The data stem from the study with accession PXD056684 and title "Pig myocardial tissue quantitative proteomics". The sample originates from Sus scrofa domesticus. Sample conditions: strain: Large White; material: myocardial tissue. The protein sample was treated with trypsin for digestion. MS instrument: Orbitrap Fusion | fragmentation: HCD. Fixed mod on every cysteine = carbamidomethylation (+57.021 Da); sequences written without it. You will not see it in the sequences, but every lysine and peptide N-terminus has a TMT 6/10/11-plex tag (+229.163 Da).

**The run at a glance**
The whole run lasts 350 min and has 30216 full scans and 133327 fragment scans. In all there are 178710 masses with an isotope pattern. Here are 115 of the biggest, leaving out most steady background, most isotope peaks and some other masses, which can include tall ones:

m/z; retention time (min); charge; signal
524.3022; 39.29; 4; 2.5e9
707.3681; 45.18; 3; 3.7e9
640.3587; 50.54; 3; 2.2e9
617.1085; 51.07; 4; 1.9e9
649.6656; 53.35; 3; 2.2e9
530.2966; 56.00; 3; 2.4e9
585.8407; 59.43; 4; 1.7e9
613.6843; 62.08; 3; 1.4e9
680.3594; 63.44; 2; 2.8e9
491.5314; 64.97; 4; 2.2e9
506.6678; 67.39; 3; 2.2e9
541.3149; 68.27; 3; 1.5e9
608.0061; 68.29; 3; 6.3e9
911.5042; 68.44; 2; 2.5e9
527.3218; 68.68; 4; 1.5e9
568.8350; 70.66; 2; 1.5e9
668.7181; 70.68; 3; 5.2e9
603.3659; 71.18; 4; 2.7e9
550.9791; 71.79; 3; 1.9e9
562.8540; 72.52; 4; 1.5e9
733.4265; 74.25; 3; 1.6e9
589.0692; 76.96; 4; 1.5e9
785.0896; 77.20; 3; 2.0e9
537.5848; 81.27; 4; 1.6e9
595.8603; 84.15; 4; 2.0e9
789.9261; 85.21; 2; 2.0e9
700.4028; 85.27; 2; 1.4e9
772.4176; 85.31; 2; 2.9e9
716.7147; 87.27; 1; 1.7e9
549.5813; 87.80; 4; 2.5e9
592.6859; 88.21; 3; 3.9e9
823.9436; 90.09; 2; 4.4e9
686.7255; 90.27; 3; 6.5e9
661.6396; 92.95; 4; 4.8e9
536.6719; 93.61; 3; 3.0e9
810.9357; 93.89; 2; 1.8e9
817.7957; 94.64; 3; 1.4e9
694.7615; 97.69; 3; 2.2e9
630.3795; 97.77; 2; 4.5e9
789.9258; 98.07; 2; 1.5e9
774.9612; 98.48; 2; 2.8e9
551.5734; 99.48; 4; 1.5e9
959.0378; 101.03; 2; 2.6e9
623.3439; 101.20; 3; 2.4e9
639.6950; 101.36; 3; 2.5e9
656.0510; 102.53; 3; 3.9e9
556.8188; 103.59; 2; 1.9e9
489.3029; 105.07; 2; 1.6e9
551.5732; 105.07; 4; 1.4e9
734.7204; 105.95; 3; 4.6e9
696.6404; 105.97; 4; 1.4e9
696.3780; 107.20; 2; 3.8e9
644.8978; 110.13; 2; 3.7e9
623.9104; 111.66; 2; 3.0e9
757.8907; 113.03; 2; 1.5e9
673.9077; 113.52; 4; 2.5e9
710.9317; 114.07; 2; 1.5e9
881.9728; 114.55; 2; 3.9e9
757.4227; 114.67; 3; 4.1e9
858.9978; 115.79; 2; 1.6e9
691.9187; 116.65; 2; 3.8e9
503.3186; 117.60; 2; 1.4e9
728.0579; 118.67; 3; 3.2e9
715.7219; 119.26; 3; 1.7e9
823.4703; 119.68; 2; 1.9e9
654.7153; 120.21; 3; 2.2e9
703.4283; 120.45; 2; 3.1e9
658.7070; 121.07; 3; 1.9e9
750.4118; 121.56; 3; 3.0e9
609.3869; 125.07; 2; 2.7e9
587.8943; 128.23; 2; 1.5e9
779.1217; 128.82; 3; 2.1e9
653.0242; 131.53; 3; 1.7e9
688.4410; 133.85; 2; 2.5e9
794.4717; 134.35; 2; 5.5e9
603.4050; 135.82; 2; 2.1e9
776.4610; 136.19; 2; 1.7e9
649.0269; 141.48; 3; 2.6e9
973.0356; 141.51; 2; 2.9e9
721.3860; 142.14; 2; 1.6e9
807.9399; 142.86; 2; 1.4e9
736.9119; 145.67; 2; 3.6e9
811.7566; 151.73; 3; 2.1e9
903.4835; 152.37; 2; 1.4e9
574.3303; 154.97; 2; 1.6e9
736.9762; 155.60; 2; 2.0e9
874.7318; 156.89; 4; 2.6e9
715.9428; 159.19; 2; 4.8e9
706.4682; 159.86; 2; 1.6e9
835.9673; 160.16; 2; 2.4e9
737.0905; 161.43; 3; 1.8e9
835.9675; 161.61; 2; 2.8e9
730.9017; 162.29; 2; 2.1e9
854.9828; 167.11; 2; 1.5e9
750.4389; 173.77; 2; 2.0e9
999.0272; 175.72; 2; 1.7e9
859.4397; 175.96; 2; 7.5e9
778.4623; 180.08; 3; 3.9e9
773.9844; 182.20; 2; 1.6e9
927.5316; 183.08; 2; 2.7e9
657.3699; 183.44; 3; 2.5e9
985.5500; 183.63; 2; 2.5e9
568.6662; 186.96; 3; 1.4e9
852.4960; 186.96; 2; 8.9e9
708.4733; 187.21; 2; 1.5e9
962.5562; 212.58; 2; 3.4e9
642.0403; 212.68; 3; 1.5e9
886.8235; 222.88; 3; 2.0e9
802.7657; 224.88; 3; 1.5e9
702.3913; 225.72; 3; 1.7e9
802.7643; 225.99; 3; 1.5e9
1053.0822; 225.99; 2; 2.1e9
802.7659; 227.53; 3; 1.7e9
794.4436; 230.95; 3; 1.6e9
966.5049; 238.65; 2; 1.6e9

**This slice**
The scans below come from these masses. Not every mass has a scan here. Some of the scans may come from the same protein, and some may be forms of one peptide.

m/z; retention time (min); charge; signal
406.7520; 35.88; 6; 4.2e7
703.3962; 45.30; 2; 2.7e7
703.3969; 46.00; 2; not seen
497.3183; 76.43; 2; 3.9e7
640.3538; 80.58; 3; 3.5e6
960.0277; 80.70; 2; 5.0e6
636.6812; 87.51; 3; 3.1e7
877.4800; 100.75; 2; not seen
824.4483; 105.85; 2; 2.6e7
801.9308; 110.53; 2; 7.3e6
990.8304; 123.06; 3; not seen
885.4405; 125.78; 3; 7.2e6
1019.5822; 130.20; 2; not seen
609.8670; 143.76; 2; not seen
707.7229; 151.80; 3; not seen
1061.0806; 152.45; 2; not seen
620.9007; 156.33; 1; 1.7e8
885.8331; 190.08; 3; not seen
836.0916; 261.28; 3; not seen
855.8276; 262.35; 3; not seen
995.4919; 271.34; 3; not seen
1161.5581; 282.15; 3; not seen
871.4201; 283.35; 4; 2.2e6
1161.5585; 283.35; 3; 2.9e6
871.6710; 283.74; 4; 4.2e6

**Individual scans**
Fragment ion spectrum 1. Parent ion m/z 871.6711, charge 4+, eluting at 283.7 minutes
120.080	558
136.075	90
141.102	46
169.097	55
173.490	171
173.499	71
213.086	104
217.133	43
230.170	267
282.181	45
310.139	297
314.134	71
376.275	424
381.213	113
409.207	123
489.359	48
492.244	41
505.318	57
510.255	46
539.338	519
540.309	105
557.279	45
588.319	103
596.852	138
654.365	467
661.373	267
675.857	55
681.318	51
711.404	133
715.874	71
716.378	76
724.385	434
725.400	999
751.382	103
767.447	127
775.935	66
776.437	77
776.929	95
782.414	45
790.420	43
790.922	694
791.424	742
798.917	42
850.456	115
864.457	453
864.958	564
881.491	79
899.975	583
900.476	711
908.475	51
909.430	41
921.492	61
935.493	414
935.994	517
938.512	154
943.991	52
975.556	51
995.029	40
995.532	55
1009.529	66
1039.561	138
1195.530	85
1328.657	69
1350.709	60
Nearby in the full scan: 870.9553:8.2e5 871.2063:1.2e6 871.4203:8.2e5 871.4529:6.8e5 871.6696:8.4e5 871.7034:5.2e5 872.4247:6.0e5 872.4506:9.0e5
Annotation: y(5) = 557.279, y(12) = 1328.657, b(3) +ETQ = 588.319, b(4) +Y = 751.382, b(5) +V = 850.456, b(8) +DDD = 1195.530, imm. F = 120.080, imm. Y = 136.075, intact tag = 230.170
What it could be: {"ETQYVDDDFPTDFPAIAPFLADIDTSHGR isolated at M+1": "doubtful, 30%"}

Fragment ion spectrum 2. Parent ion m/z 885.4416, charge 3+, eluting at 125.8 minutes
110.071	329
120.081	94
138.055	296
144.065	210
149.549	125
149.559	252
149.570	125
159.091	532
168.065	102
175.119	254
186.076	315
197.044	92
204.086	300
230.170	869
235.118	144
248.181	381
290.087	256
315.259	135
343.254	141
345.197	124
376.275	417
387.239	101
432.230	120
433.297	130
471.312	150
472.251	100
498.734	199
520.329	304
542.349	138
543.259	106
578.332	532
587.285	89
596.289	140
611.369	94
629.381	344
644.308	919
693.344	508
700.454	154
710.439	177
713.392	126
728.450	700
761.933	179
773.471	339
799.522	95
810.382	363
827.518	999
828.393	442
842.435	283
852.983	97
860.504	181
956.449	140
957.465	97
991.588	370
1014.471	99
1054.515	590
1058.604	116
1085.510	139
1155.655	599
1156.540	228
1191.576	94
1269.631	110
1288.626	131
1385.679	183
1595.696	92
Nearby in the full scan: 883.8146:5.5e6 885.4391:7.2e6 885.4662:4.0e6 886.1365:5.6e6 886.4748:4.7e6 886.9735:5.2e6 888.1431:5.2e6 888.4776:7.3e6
Annotation: y(1) +R = 175.119, y(4) +PAE = 472.251, y(7) +GAL = 713.392, y(8) +E = 842.435, y(9) +D = 957.465, y(10) +P = 1054.515, y(11) +H = 1191.576, y(11)++ = 596.289, y(12) +P = 1288.626, y(13) +P = 1385.679, y(13)++ = 693.344, b(1) +D = 345.197, b(2) +S = 432.230, b(4) +PD = 644.308, b(6) +PS = 828.393, b(7) +W = 1014.471, b(8) +A = 1085.510, b(9) +A = 1156.540, b(10) +L = 1269.631, y(11)-H2O++ = 587.285, b(6)-H2O = 810.382, imm. H = 110.071, imm. W = 159.091, intact tag = 230.170
What it could be: {"DSPDPSWAALPPHPDEGALPAER": "confident, 99%"}

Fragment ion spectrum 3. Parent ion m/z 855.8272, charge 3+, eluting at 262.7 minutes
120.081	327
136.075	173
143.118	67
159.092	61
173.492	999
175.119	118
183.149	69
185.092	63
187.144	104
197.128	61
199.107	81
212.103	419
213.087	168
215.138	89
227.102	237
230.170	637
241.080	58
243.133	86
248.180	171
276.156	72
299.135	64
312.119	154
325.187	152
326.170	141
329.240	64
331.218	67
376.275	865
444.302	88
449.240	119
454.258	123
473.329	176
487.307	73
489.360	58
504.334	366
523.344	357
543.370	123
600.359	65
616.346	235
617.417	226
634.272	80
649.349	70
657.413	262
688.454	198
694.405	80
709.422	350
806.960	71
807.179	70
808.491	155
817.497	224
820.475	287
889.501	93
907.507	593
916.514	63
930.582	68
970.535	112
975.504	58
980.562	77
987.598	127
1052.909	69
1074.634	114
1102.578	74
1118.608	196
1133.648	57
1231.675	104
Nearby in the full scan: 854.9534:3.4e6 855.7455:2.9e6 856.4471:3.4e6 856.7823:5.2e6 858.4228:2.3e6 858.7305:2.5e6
Annotation: y(1) +K = 376.275, y(2) +Q = 504.334, y(3) +I = 617.417, y(4) +A = 688.454, y(5) +E = 817.497, y(6) +I = 930.582, y(7) +G = 987.598, y(8) +S = 1074.634, b(1) +T = 331.218, b(2) +I = 444.302, b(3) +V = 543.370, b(4) +N = 657.413, b(5) +Y = 820.475, b(6) +S = 907.507, b(8) +PN = 1118.608, y(2)-NH3 = 487.307, b(6)-H2O = 889.501, internal SP = 185.092, internal PN = 212.103, internal IE-CO = 215.138, internal IE = 243.133, internal SPN = 299.135, internal PNL = 325.187, imm. F = 120.081, imm. Y = 136.075, intact tag = 230.170
What it could be: {"TIVNYSPNLIFSGIEAIQK": "confident, 99%"}

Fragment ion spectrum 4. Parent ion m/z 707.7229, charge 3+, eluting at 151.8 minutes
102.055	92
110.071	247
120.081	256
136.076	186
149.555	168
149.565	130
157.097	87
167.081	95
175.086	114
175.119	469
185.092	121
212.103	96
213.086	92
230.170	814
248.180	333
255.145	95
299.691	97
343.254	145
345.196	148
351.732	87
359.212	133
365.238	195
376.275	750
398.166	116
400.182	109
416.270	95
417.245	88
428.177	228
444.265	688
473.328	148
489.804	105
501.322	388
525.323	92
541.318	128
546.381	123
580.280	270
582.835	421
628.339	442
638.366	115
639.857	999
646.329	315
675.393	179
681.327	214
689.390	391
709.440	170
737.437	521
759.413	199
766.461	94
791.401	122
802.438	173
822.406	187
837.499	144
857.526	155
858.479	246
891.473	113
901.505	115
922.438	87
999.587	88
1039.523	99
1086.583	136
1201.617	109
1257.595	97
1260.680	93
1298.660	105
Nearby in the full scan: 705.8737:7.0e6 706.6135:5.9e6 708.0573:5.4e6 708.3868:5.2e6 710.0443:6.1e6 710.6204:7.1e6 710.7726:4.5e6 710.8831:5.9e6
Annotation: y(1) +R = 175.119, y(5) = 646.329, y(6) +L = 759.413, y(7) +V = 858.479, y(9) +EV = 1086.583, b(1) +D = 345.196, b(2) +V = 444.265, b(3) +P = 541.318, b(4) +P = 638.366, b(5) +V = 737.437, y(2)-NH3 = 255.145, a(2) = 416.270, a(5) = 709.440, internal PSGGE = 428.177, imm. E = 102.055, imm. Y = 136.076, intact tag = 230.170
What it could be: {"DVPPVPSGGEVVLPNYPR": "confident, 99%"}

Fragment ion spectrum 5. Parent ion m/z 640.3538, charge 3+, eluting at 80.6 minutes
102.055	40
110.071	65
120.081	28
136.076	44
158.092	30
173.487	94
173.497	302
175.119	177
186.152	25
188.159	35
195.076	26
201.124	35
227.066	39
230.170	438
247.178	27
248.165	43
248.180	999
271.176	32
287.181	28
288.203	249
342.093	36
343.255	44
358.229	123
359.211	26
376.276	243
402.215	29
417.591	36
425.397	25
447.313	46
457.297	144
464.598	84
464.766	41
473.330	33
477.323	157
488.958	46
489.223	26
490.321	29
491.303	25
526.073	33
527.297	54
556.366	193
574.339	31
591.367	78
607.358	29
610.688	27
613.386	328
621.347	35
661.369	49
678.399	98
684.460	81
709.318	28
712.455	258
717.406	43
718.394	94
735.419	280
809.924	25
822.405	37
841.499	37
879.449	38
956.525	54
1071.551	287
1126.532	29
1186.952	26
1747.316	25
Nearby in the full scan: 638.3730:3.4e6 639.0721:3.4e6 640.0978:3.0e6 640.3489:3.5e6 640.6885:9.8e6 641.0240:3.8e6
Annotation: y(1) +K = 376.276, y(2) +T = 477.323, y(3) +N = 591.367, y(4) +S = 678.399, y(5) +G = 735.419, b(1) +Q = 358.229, b(2) +V = 457.297, b(3) +V = 556.366, b(4) +G = 613.386, b(5) +V = 712.455, b(6) +E = 841.499, b(7) +D = 956.525, b(8) +D = 1071.551, y(3)-NH3 = 574.339, y(3)-H2O++ = 287.181, y(4)-NH3 = 661.369, y(5)-H2O = 717.406, y(5)-NH3 = 718.394, y(5)-H2O++ = 359.211, a(5) = 684.460, imm. E = 102.055, intact tag = 230.170
What it could be: {"QVVGVEDDIGSNTK": "confident, 99%"}

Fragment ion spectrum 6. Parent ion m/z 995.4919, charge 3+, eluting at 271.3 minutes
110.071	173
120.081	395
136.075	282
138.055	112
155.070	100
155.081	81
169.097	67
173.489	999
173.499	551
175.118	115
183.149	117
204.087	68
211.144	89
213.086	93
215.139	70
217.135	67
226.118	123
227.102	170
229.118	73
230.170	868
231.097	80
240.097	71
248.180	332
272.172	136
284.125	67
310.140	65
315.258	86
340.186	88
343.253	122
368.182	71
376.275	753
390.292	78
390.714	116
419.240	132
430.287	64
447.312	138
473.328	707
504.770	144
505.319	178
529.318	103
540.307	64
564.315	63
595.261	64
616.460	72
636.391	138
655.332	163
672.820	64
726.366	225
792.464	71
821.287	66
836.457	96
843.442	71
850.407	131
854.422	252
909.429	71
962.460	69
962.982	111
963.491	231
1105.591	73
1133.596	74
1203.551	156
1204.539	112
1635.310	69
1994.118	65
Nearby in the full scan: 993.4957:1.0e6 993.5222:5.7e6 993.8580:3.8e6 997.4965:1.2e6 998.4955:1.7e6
Annotation: y(1) +R = 175.118, y(2) +P = 272.172, y(3) +F = 419.240, y(7) = 850.407, y(8) +I = 963.491, y(10) +GI = 1133.596, b(2) +FY = 540.307, b(3) +D = 655.332, b(4) +A = 726.366, b(5) +Q = 854.422, b(8) +FSD = 1203.551, imm. F = 120.081, imm. Y = 136.075, intact tag = 230.170
What it could be: {"FYDAQFSDLYVGTNGIISTQDFPR isolated at M+1": "tentative, 55%", "FYDAQFSDLYVGTN(deam)GIISTQDFPR": "doubtful, 35%"}

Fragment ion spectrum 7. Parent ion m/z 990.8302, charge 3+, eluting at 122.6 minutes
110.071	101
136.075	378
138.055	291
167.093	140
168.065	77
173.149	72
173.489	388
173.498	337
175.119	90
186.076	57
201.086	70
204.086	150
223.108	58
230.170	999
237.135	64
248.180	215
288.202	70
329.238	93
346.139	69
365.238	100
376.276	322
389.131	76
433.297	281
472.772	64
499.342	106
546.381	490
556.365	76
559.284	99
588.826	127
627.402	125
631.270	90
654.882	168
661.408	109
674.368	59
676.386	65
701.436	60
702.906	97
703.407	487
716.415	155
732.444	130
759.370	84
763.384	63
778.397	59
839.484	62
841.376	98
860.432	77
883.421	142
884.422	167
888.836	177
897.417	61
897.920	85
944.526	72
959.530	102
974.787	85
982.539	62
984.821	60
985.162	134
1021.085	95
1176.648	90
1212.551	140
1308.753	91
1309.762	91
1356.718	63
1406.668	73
Annotation: y(1) +K = 376.276, y(2) +G = 433.297, y(3) +I = 546.381, y(4) +D = 661.408, y(8)-H2O = 1176.648, y(8)-H2O++ = 588.826, p-NH3+++ = 984.821, imm. Y = 136.075, intact tag = 230.170, p-NH3+++ M+1 = 985.162
What it could be: {"ATTVTCTRFTDEYQLYEDIGK isolated at M+1": "tentative, 40%", "ATTVTCTRFTDEYQ(deam)LYEDIGK": "doubtful, 30%"}

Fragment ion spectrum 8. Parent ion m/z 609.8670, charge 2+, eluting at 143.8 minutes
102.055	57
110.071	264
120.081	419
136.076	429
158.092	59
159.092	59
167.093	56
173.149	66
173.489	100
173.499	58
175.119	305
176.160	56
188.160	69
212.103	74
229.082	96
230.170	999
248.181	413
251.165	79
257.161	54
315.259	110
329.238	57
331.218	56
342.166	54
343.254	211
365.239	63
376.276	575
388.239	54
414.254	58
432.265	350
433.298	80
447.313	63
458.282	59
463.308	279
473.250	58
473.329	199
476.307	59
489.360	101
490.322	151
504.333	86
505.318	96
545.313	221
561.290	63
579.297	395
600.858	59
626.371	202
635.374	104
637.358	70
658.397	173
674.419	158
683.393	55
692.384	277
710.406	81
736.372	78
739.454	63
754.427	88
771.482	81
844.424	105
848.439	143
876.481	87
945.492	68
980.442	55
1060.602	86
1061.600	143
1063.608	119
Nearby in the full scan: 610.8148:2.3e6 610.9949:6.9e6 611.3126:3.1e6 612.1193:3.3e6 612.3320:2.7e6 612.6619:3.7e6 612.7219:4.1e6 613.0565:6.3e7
Annotation: y(1) +R = 175.119, y(6) = 674.419, y(8) +SD = 876.481, b(1) +I = 343.254, b(3) +SD = 545.313, b(4) +L = 658.397, b(5) +L = 771.482, y(1)-NH3 = 158.092, y(2)-NH3 = 257.161, a(1) = 315.259, p-H2O++ = 600.858, intact tag = 230.170
What it could be: {"ISDLLSSVR": "confident, 99%"}

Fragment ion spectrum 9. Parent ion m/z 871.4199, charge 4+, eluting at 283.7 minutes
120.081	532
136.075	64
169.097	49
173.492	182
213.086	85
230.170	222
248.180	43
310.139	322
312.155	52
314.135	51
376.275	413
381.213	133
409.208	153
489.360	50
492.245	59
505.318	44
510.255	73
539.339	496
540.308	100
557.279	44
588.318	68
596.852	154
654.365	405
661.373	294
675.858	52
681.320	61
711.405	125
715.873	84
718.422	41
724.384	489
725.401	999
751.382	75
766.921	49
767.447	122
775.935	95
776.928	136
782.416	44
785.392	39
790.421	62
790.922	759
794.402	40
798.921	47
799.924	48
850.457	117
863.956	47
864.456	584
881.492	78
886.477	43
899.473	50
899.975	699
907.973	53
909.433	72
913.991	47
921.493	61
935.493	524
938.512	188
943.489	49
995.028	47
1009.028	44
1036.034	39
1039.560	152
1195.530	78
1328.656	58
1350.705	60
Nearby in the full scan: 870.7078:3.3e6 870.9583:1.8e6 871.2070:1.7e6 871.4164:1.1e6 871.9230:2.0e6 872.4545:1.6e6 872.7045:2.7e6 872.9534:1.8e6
Annotation: y(5) = 557.279, y(7) +ID = 785.392, y(12) = 1328.656, b(3) +ETQ = 588.318, b(4) +Y = 751.382, b(5) +V = 850.457, b(8) +DDD = 1195.530, imm. F = 120.081, imm. Y = 136.075, intact tag = 230.170
What it could be: {"ETQYVDDDFPTDFPAIAPFLADIDTSHGR": "fairly confident, 90%"}
Probable co-eluting peptide: FSKEEIEQM(ox)FAAFPPDVTGNLDYK/4 at m/z 870.71, with y(1) = 376.275, y(2) = 539.339, y(3) = 654.365, y(4) = 767.447, y(5) = 881.492, y(6) = 938.512, y(7) = 1039.560, y(10) = 1350.705

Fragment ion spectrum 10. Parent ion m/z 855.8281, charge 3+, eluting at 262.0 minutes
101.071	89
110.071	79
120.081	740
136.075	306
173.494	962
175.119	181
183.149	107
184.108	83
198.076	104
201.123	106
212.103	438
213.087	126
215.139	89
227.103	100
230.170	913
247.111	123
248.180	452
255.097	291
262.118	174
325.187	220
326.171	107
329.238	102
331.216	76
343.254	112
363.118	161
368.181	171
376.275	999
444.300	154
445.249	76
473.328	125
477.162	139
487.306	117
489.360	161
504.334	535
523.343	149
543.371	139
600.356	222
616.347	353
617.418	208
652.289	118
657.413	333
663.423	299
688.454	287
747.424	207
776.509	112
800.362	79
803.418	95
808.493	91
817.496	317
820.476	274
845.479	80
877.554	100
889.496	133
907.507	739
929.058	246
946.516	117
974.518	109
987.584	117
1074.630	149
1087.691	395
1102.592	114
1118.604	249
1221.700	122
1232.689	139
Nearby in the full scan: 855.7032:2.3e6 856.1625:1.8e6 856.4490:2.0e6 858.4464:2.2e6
Same precursor as scan 3. Shared peaks include scan 3's b(6), b(8), y(1), y(2), y(3), y(4), y(5) and y(8).
Annotation: y(1) +K = 376.275, y(2) +Q = 504.334, y(3) +I = 617.418, y(4) +A = 688.454, y(5) +E = 817.496, y(8) +SGI = 1074.630, y(9) +F = 1221.700, b(1) +T = 331.216, b(2) +I = 444.300, b(3) +V = 543.371, b(4) +N = 657.413, b(5) +Y = 820.476, b(6) +S = 907.507, b(8) +PN = 1118.604, y(2)-NH3 = 487.306, y(15)-NH3++ = 946.516, b(6)-H2O = 889.496, internal PN-CO = 184.108, internal PN = 212.103, internal PNL = 325.187, imm. Q = 101.071, imm. F = 120.081, imm. Y = 136.075, intact tag = 230.170
What it could be: {"TIVNYSPNLIFSGIEAIQK": "confident, 99%"}

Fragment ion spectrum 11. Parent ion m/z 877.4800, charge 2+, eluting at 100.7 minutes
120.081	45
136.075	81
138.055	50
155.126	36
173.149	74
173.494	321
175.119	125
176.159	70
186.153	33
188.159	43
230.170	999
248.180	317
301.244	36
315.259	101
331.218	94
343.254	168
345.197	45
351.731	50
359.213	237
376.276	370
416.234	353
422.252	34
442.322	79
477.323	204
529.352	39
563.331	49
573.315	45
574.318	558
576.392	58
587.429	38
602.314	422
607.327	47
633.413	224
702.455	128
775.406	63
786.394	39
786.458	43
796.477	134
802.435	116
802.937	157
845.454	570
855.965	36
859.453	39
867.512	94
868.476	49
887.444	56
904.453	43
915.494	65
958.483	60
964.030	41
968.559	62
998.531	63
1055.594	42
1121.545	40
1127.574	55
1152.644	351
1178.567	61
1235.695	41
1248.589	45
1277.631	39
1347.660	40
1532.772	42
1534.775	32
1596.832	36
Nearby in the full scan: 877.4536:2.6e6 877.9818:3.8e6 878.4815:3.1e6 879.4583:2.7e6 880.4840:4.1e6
Annotation: y(1) +K = 376.276, y(2) +T = 477.323, y(3) +V = 576.392, y(4) +G = 633.413, y(5) +Y = 796.477, y(6) +A = 867.512, y(7) +T = 968.559, y(8) +S = 1055.594, y(9) +P = 1152.644, b(1) +E = 359.213, b(2) +G = 416.234, b(3) +W = 602.314, b(5) +PS = 786.394, b(6) +T = 887.444, b(7) +A = 958.483, b(8) +Y = 1121.545, b(9) +G = 1178.567, b(10) +V = 1277.631, a(1) = 331.218, a(3) = 574.318, a(6) = 859.453, p-H2O++ = 868.476, imm. Y = 136.075, intact tag = 230.170
What it could be: {"EGWPSTAYGVTK": "confident, 99%"}
Probable co-eluting peptide: LVSQEEM(ox)EFIQR/2 at m/z 877.45, with y(1) = 175.119, b(2) = 442.322, b(3) = 529.352, y(4) = 563.331, b(5) = 786.458, b(6) = 915.494

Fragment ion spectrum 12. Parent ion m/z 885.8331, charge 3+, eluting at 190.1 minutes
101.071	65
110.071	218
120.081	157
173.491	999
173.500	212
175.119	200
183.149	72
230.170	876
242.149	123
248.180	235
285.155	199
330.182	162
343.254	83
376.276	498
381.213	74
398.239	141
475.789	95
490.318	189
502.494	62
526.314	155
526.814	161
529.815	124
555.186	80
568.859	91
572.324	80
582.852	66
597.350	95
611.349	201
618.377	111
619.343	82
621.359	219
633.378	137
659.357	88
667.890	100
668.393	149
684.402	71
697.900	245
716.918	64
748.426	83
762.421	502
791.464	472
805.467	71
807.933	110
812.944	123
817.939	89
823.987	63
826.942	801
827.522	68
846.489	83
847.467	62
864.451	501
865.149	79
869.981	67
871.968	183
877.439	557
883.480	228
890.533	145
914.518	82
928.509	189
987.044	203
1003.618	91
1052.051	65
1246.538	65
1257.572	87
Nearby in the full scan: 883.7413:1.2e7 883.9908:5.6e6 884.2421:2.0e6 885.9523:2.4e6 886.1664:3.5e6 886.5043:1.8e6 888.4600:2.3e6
Annotation: y(1) +K = 376.276, y(2) +N = 490.318, y(3) +M = 621.359, y(5) +GL = 791.464, y(6) +V = 890.533, y(7) +L = 1003.618, b(4)++ = 475.789, b(5)++ +T = 526.314, b(6)++ +I = 582.852, b(7)++ +T = 633.378, b(8)++ +E = 697.900, b(9)++ +E = 762.421, b(10)++ +E = 826.942, b(11)++ +L = 883.480, b(10)-H2O++ = 817.939, imm. F = 120.081, intact tag = 230.170, b(5)++ M+1 = 526.814
What it could be: {"FKSETITEEELVGLMNK": "confident, 99%"}

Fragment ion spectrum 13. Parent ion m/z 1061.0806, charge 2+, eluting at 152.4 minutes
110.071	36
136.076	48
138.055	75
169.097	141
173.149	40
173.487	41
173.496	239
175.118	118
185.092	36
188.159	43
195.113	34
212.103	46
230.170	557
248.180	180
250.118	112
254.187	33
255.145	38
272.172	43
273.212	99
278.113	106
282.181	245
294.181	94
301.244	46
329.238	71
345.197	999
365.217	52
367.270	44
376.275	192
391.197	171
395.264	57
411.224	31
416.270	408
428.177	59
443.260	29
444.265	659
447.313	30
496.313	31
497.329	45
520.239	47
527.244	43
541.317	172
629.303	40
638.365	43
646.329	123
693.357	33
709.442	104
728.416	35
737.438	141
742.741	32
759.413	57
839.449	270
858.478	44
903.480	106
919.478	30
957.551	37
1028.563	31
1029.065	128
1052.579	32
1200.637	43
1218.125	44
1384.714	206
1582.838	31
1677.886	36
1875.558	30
The same neutral mass as scan 4, at another charge. The peaks in common include scan 4's b(2), b(3), b(4), b(5), y(1), y(5), y(6) and y(7).
Annotation: y(1) +R = 175.118, y(2) +P = 272.172, y(5) +PNY = 646.329, y(6) +L = 759.413, y(7) +V = 858.478, y(8) +V = 957.551, y(11) +GGE = 1200.637, y(13) +PS = 1384.714, y(16) +PPV = 1677.886, y(16)++ = 839.449, b(1) +D = 345.197, b(2) +V = 444.265, b(3) +P = 541.317, b(4) +P = 638.365, b(5) +V = 737.438, y(2)-NH3 = 255.145, y(5)-NH3 = 629.303, a(2) = 416.270, a(5) = 709.442, internal PS = 185.092, internal PP = 195.113, internal PN = 212.103, internal NY-CO = 250.118, internal NY = 278.113, internal VPP = 294.181, internal PSGGE = 428.177, internal PSGGEV = 527.244, imm. Y = 136.076, intact tag = 230.170
What it could be: {"DVPPVPSGGEVVLPNYPR": "confident, 99%"}

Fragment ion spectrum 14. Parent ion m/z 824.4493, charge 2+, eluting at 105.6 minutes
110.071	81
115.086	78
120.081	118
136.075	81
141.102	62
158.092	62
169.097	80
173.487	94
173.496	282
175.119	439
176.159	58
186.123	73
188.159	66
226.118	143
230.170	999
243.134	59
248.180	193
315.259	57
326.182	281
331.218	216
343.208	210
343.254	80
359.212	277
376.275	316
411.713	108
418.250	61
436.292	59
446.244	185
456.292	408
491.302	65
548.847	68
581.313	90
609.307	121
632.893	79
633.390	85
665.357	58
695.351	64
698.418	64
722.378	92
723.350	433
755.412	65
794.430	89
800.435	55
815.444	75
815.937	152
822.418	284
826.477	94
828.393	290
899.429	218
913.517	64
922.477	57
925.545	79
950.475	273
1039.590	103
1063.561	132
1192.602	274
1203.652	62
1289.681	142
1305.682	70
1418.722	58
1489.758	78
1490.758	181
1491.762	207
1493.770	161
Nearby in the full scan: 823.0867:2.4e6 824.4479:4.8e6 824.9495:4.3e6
Annotation: y(1) +R = 175.119, y(3) +PA = 343.208, y(4) +L = 456.292, y(6) +LE = 698.418, y(7) +Q = 826.477, y(8) +V = 925.545, y(9) +N = 1039.590, y(11) +SY = 1289.681, b(1) +E = 359.212, b(2) +S = 446.244, b(3) +Y = 609.307, b(4) +N = 723.350, b(5) +V = 822.418, b(6) +Q = 950.475, b(7) +L = 1063.561, b(8) +E = 1192.602, b(9) +L = 1305.682, y(1)-NH3 = 158.092, y(3)-NH3 = 326.182, a(1) = 331.218, a(2) = 418.250, a(3) = 581.313, a(4) = 695.351, a(6) = 922.477, p-H2O++ = 815.444, p-NH3++ = 815.937, internal PA-CO = 141.102, internal PA = 169.097, internal LE = 243.134, imm. Y = 136.075, intact tag = 230.170
What it could be: {"ESYNVQLELPAR": "confident, 99%"}

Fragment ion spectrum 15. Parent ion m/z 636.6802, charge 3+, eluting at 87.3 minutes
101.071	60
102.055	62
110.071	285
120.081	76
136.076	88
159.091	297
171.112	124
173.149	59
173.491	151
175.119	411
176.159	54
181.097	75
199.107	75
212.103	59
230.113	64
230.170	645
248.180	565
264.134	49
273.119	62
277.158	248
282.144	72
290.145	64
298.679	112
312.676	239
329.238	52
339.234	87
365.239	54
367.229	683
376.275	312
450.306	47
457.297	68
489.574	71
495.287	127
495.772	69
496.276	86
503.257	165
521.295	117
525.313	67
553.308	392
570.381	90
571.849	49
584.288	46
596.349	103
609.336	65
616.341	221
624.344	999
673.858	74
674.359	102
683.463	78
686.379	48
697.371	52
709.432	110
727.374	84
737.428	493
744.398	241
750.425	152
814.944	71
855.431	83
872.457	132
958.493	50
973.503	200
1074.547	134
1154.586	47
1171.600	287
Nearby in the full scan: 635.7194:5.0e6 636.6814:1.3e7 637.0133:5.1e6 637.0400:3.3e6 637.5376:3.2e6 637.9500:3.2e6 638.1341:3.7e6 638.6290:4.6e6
Annotation: y(1) +R = 175.119, y(2) +D = 290.145, y(4) +NV = 503.257, y(5) +L = 616.341, y(6) +Q = 744.398, y(7) +Q = 872.457, y(8) +T = 973.503, y(9) +T = 1074.547, y(10) +P = 1171.600, b(1) +H = 367.229, b(2) +W = 553.308, b(2)++ = 277.158, b(3) +A = 624.344, b(3)++ = 312.676, b(4) +I = 737.428, y(2)-NH3 = 273.119, y(6)-NH3 = 727.374, y(7)-NH3 = 855.431, y(10)-NH3 = 1154.586, a(1) = 339.234, a(2) = 525.313, a(3) = 596.349, a(4) = 709.432, internal PT-CO = 171.112, internal PT-H2O = 181.097, internal PT = 199.107, internal TQ-H2O = 212.103, internal TQ = 230.113, imm. Q = 101.071, imm. H = 110.071, imm. W = 159.091, intact tag = 230.170
What it could be: {"HWAIPTTQQLNVDR": "confident, 99%"}

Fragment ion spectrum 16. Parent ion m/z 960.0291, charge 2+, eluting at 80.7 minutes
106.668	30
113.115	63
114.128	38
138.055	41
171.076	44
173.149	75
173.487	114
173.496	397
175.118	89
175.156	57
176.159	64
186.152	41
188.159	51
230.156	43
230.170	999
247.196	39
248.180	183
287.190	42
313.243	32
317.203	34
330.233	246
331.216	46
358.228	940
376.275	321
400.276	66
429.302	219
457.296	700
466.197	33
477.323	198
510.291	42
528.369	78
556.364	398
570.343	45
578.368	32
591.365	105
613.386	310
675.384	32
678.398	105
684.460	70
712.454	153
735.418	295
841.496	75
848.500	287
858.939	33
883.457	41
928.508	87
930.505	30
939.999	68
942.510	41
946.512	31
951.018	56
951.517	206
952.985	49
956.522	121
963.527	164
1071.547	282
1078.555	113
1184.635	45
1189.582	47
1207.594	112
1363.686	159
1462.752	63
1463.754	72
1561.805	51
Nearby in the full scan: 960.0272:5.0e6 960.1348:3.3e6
Same neutral mass as scan 5, at another charge and at about the same time. Recurring here: scan 5's b(6), b(7), b(8), y(1), y(2), y(3), y(4) and y(5).
Annotation: y(1) +K = 376.275, y(2) +T = 477.323, y(3) +N = 591.365, y(4) +S = 678.398, y(5) +G = 735.418, y(6) +I = 848.500, y(7) +D = 963.527, y(8) +D = 1078.555, y(9) +E = 1207.594, y(11) +GV = 1363.686, y(12) +V = 1462.752, b(1) +Q = 358.228, b(2) +V = 457.296, b(3) +V = 556.364, b(4) +G = 613.386, b(5) +V = 712.454, b(6) +E = 841.496, b(7) +D = 956.522, b(8) +D = 1071.547, b(9) +I = 1184.635, y(9)-H2O = 1189.582, a(1) = 330.233, a(2) = 429.302, a(3) = 528.369, a(5) = 684.460, p-H2O++ = 951.018, p-NH3++ = 951.517, intact tag = 230.170, y(12) M+1 = 1463.754
What it could be: {"QVVGVEDDIGSNTK": "confident, 99%"}

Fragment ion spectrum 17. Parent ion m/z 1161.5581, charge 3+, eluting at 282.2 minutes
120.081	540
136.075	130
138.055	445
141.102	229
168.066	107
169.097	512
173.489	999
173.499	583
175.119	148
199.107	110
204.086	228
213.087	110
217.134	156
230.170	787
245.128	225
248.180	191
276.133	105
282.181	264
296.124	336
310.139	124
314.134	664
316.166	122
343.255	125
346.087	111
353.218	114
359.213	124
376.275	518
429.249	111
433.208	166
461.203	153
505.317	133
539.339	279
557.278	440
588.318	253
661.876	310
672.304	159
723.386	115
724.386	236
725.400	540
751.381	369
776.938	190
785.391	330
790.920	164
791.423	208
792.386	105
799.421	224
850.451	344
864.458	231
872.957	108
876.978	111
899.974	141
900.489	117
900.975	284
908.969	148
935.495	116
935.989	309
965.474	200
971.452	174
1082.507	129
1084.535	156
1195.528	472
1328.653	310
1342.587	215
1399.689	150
The same neutral mass as scan 9, in a different charge state, but 2 min earlier. The peaks in common include that scan's b(3), b(4), b(5), b(8), y(5), y(7) and y(12).
Annotation: y(1) +R = 175.119, y(5) = 557.278, y(6) +D = 672.304, y(7) +I = 785.391, y(9) +AD = 971.452, y(10) +L = 1084.535, y(12) +PF = 1328.653, y(13) +A = 1399.689, b(1) +E = 359.213, b(3) +TQ = 588.318, b(4) +Y = 751.381, b(5) +V = 850.451, b(6) +D = 965.474, b(8) +DD = 1195.528, b(9) +F = 1342.587, a(4) = 723.386, internal PAI = 282.181, internal PTD-H2O = 296.124, internal PTD = 314.134, internal FPA = 316.166, internal DDD = 346.087, internal PAIA = 353.218, internal FPAI = 429.249, internal DFPT = 461.203, imm. F = 120.081, imm. Y = 136.075, intact tag = 230.170
What it could be: {"ETQYVDDDFPTDFPAIAPFLADIDTSHGR": "confident, 99%"}

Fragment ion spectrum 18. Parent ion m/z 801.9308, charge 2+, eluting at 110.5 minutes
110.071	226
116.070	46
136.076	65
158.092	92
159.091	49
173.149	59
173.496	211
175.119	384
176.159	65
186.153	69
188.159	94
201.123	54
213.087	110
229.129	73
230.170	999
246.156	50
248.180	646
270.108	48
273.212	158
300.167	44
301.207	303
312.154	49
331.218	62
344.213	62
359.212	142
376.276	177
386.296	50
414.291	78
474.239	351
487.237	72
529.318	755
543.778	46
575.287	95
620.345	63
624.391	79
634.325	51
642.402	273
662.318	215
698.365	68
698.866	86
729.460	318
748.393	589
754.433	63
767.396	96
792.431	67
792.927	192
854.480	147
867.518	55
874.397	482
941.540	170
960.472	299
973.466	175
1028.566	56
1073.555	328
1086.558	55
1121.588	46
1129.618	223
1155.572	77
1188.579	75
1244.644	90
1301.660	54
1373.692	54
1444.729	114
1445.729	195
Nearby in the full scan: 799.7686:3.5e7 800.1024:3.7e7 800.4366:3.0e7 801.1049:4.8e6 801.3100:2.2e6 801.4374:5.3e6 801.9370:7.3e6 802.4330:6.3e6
Annotation: y(1) +R = 175.119, y(2) +A = 246.156, y(7) = 729.460, y(9) +PD = 941.540, y(10) +S = 1028.566, y(11) +T = 1129.618, y(12) +D = 1244.644, b(1) +E = 359.212, b(2) +D = 474.239, b(3) +T = 575.287, b(4) +S = 662.318, b(6) +PD = 874.397, b(7) +V = 973.466, b(8) +L = 1086.558, y(1)-NH3 = 158.092, y(2)-NH3 = 229.129, y(3)-NH3 = 300.167, b(9)-H2O = 1155.572, a(1) = 331.218, a(4) = 634.325, p-H2O++ = 792.927, internal PDV = 312.154, intact tag = 230.170
What it could be: {"EDTSPDVLSLAAR": "confident, 99%"}

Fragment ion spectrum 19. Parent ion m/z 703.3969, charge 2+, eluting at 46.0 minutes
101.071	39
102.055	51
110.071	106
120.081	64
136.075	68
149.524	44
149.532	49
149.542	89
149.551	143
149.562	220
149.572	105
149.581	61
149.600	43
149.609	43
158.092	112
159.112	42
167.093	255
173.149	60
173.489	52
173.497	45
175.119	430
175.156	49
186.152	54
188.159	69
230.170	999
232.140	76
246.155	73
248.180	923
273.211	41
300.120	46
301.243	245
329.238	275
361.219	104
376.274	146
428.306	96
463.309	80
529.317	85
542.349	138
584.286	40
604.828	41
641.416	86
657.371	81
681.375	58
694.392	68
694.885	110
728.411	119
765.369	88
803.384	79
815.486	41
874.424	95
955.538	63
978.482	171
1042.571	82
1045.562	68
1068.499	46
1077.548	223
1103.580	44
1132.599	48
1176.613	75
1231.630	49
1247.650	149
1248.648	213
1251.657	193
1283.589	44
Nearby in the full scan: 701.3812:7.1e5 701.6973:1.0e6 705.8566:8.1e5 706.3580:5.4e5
Annotation: y(1) +R = 175.119, y(3) +SV = 361.219, y(7) = 765.369, y(9) +NV = 978.482, y(10) +V = 1077.548, b(1) +V = 329.238, b(2) +V = 428.306, b(3) +N = 542.349, b(4) +V = 641.416, b(6) +SS = 815.486, b(8) +TE = 1045.562, b(9) +S = 1132.599, y(1)-NH3 = 158.092, a(1) = 301.243, p-H2O++ = 694.392, p-NH3++ = 694.885, imm. E = 102.055, intact tag = 230.170
What it could be: {"VVNVSSTESVR": "confident, 99%"}

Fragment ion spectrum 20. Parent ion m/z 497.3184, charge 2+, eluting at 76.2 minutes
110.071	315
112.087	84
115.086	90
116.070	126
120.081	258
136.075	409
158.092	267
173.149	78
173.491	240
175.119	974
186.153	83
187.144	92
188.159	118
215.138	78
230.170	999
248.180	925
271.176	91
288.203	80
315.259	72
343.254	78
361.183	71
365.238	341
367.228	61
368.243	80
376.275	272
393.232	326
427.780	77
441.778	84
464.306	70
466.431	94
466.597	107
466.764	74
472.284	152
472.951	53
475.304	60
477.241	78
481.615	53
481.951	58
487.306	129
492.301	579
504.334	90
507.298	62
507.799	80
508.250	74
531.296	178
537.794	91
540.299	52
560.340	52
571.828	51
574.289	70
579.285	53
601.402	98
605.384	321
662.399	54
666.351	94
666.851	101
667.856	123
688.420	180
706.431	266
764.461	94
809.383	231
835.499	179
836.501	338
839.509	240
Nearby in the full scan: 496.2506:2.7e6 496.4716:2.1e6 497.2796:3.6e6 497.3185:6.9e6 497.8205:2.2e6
Annotation: none
What it could be: not identified

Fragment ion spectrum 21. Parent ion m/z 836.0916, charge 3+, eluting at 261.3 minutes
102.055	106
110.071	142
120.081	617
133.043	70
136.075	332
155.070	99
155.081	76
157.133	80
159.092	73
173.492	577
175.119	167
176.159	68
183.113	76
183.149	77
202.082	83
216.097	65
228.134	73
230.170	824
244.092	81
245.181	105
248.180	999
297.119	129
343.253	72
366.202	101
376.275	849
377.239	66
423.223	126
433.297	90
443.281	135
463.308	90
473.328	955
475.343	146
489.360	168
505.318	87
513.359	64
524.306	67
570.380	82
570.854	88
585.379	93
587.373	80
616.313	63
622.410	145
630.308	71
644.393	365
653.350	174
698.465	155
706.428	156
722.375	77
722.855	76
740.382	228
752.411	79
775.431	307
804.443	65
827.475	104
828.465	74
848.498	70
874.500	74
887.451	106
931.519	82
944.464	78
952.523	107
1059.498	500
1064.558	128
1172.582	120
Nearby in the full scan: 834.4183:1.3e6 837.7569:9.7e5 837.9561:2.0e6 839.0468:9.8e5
Annotation: none
What it could be: no confident match

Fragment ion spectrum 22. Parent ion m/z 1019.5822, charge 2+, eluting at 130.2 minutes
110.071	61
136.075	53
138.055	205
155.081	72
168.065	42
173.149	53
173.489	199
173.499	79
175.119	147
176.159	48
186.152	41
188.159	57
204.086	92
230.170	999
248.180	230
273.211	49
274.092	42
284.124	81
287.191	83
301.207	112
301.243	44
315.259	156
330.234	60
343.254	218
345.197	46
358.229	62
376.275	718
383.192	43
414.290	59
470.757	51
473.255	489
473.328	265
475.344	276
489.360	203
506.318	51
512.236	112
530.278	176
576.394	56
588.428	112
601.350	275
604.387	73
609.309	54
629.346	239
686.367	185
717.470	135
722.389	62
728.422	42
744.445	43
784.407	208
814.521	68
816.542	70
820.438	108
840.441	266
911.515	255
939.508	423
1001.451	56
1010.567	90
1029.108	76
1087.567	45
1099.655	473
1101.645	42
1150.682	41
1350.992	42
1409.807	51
Annotation: y(1) +K = 376.275, y(2) +V = 475.344, y(3) +I = 588.428, y(4) +E = 717.470, y(5) +V = 816.542, y(8) +PGE = 1099.655, y(12) = 1409.807, b(1) +G = 287.191, b(2) +A = 358.229, b(3) +D = 473.255, b(4) +G = 530.278, b(5) +V = 629.346, b(6) +G = 686.367, b(8) +PG = 840.441, b(9) +V = 939.508, a(2) = 330.234, a(5) = 601.350, a(9) = 911.515, internal GP = 155.081, internal PGE = 284.124, internal VPGE = 383.192, internal PGEVE = 512.236, intact tag = 230.170
What it could be: {"GADGVGPGVPGEVEIVK": "confident, 99%"}

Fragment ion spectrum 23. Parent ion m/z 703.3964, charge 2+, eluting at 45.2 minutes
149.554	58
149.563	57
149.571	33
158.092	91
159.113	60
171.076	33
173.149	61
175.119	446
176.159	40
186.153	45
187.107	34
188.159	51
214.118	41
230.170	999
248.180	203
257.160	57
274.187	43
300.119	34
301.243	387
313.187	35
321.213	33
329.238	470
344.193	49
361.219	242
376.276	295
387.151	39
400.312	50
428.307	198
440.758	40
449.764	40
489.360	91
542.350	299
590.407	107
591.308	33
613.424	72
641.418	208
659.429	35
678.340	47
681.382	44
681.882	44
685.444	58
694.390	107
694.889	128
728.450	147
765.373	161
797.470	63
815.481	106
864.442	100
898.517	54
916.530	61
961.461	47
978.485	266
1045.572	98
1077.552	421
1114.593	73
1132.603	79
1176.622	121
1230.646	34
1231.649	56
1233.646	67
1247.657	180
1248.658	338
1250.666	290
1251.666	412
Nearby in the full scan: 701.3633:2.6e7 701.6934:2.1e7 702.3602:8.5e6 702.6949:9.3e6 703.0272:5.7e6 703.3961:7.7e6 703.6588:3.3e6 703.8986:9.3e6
Same precursor as scan 19. The peaks in common include scan 19's b(6), b(8), b(9), y(1), y(3), y(7), y(9) and y(10).
Annotation: y(1) +R = 175.119, y(2) +V = 274.187, y(3) +S = 361.219, y(5) +TE = 591.308, y(6) +S = 678.340, y(7) +S = 765.373, y(8) +V = 864.442, y(9) +N = 978.485, y(10) +V = 1077.552, b(1) +V = 329.238, b(2) +V = 428.307, b(3) +N = 542.350, b(4) +V = 641.418, b(5) +S = 728.450, b(6) +S = 815.481, b(7) +T = 916.530, b(8) +E = 1045.572, b(9) +S = 1132.603, y(1)-NH3 = 158.092, y(2)-NH3 = 257.160, y(3)-NH3 = 344.193, y(9)-NH3 = 961.461, b(6)-H2O = 797.470, b(7)-H2O = 898.517, b(9)-H2O = 1114.593, a(1) = 301.243, a(2) = 400.312, a(4) = 613.424, p-H2O++ = 694.390, p-NH3++ = 694.889, internal VS-CO = 159.113, internal VS = 187.107, internal VN = 214.118, internal VNV = 313.187, intact tag = 230.170
What it could be: {"VVNVSSTESVR": "confident, 99%"}

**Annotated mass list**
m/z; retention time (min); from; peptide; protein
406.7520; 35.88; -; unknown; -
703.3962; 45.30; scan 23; VVNVSSTESVR; Carbonyl reductase (NADPH) (A0A481BPQ4)
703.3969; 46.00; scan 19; VVNVSSTESVR; Carbonyl reductase (NADPH) (A0A481BPQ4)
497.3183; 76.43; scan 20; unknown; -
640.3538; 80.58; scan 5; QVVGVEDDIGSNTK; NID2
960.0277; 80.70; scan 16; QVVGVEDDIGSNTK; NID2
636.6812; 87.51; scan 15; HWAIPTTQQLNVDR; NID2
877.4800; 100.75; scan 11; EGWPSTAYGVTK; Carbonyl reductase (NADPH) (A0A481BPQ4)
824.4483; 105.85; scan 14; ESYNVQLELPAR; NID2
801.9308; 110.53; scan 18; EDTSPDVLSLAAR; NID2
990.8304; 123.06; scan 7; ATTVTCTRFTDEYQLYEDIGK isolated at M+1 (only a guess); CAMK2B, if the peptide is right
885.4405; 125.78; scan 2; DSPDPSWAALPPHPDEGALPAER; NID2
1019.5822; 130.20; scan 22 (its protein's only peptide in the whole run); GADGVGPGVPGEVEIVK; MAPK3 (rests on one peptide)
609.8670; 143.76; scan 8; ISDLLSSVR; CAMK2B
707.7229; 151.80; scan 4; DVPPVPSGGEVVLPNYPR; NID2
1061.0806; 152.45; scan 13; DVPPVPSGGEVVLPNYPR; NID2
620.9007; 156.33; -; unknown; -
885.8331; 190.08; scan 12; FKSETITEEELVGLMNK; Carbonyl reductase (NADPH) (A0A481BPQ4)
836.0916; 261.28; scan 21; unknown; -
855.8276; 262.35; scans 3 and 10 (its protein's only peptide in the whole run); TIVNYSPNLIFSGIEAIQK; Integrin alpha-1 (A0A8D0W0S7) (rests on one peptide)
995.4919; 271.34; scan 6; FYDAQFSDLYVGTNGIISTQDFPR isolated at M+1 (uncertain); NID2
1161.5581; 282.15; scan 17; ETQYVDDDFPTDFPAIAPFLADIDTSHGR; NID2
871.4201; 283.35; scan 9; ETQYVDDDFPTDFPAIAPFLADIDTSHGR; NID2
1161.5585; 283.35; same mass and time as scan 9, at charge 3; ETQYVDDDFPTDFPAIAPFLADIDTSHGR; NID2
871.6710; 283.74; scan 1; ETQYVDDDFPTDFPAIAPFLADIDTSHGR isolated at M+1 (only a guess); NID2, if the peptide is right

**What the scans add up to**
- Scans 2, 4, 5, 6, 9, 13, 14, 15, 16, 17 and 18: 8 peptides of Nidogen-2 (NID2, A0A8D1KR58). These scans cover residues 65-117, 124-136, 212-223, 427-467, 480-493 and 732-745 of its 1391 residues. Scan 1 may belong here too.
- Scans 11, 12, 19 and 23: 3 peptides of Carbonyl reductase (NADPH) (A0A481BPQ4). These scans cover residues 135-145, 158-174 and 187-198 of its 289 residues.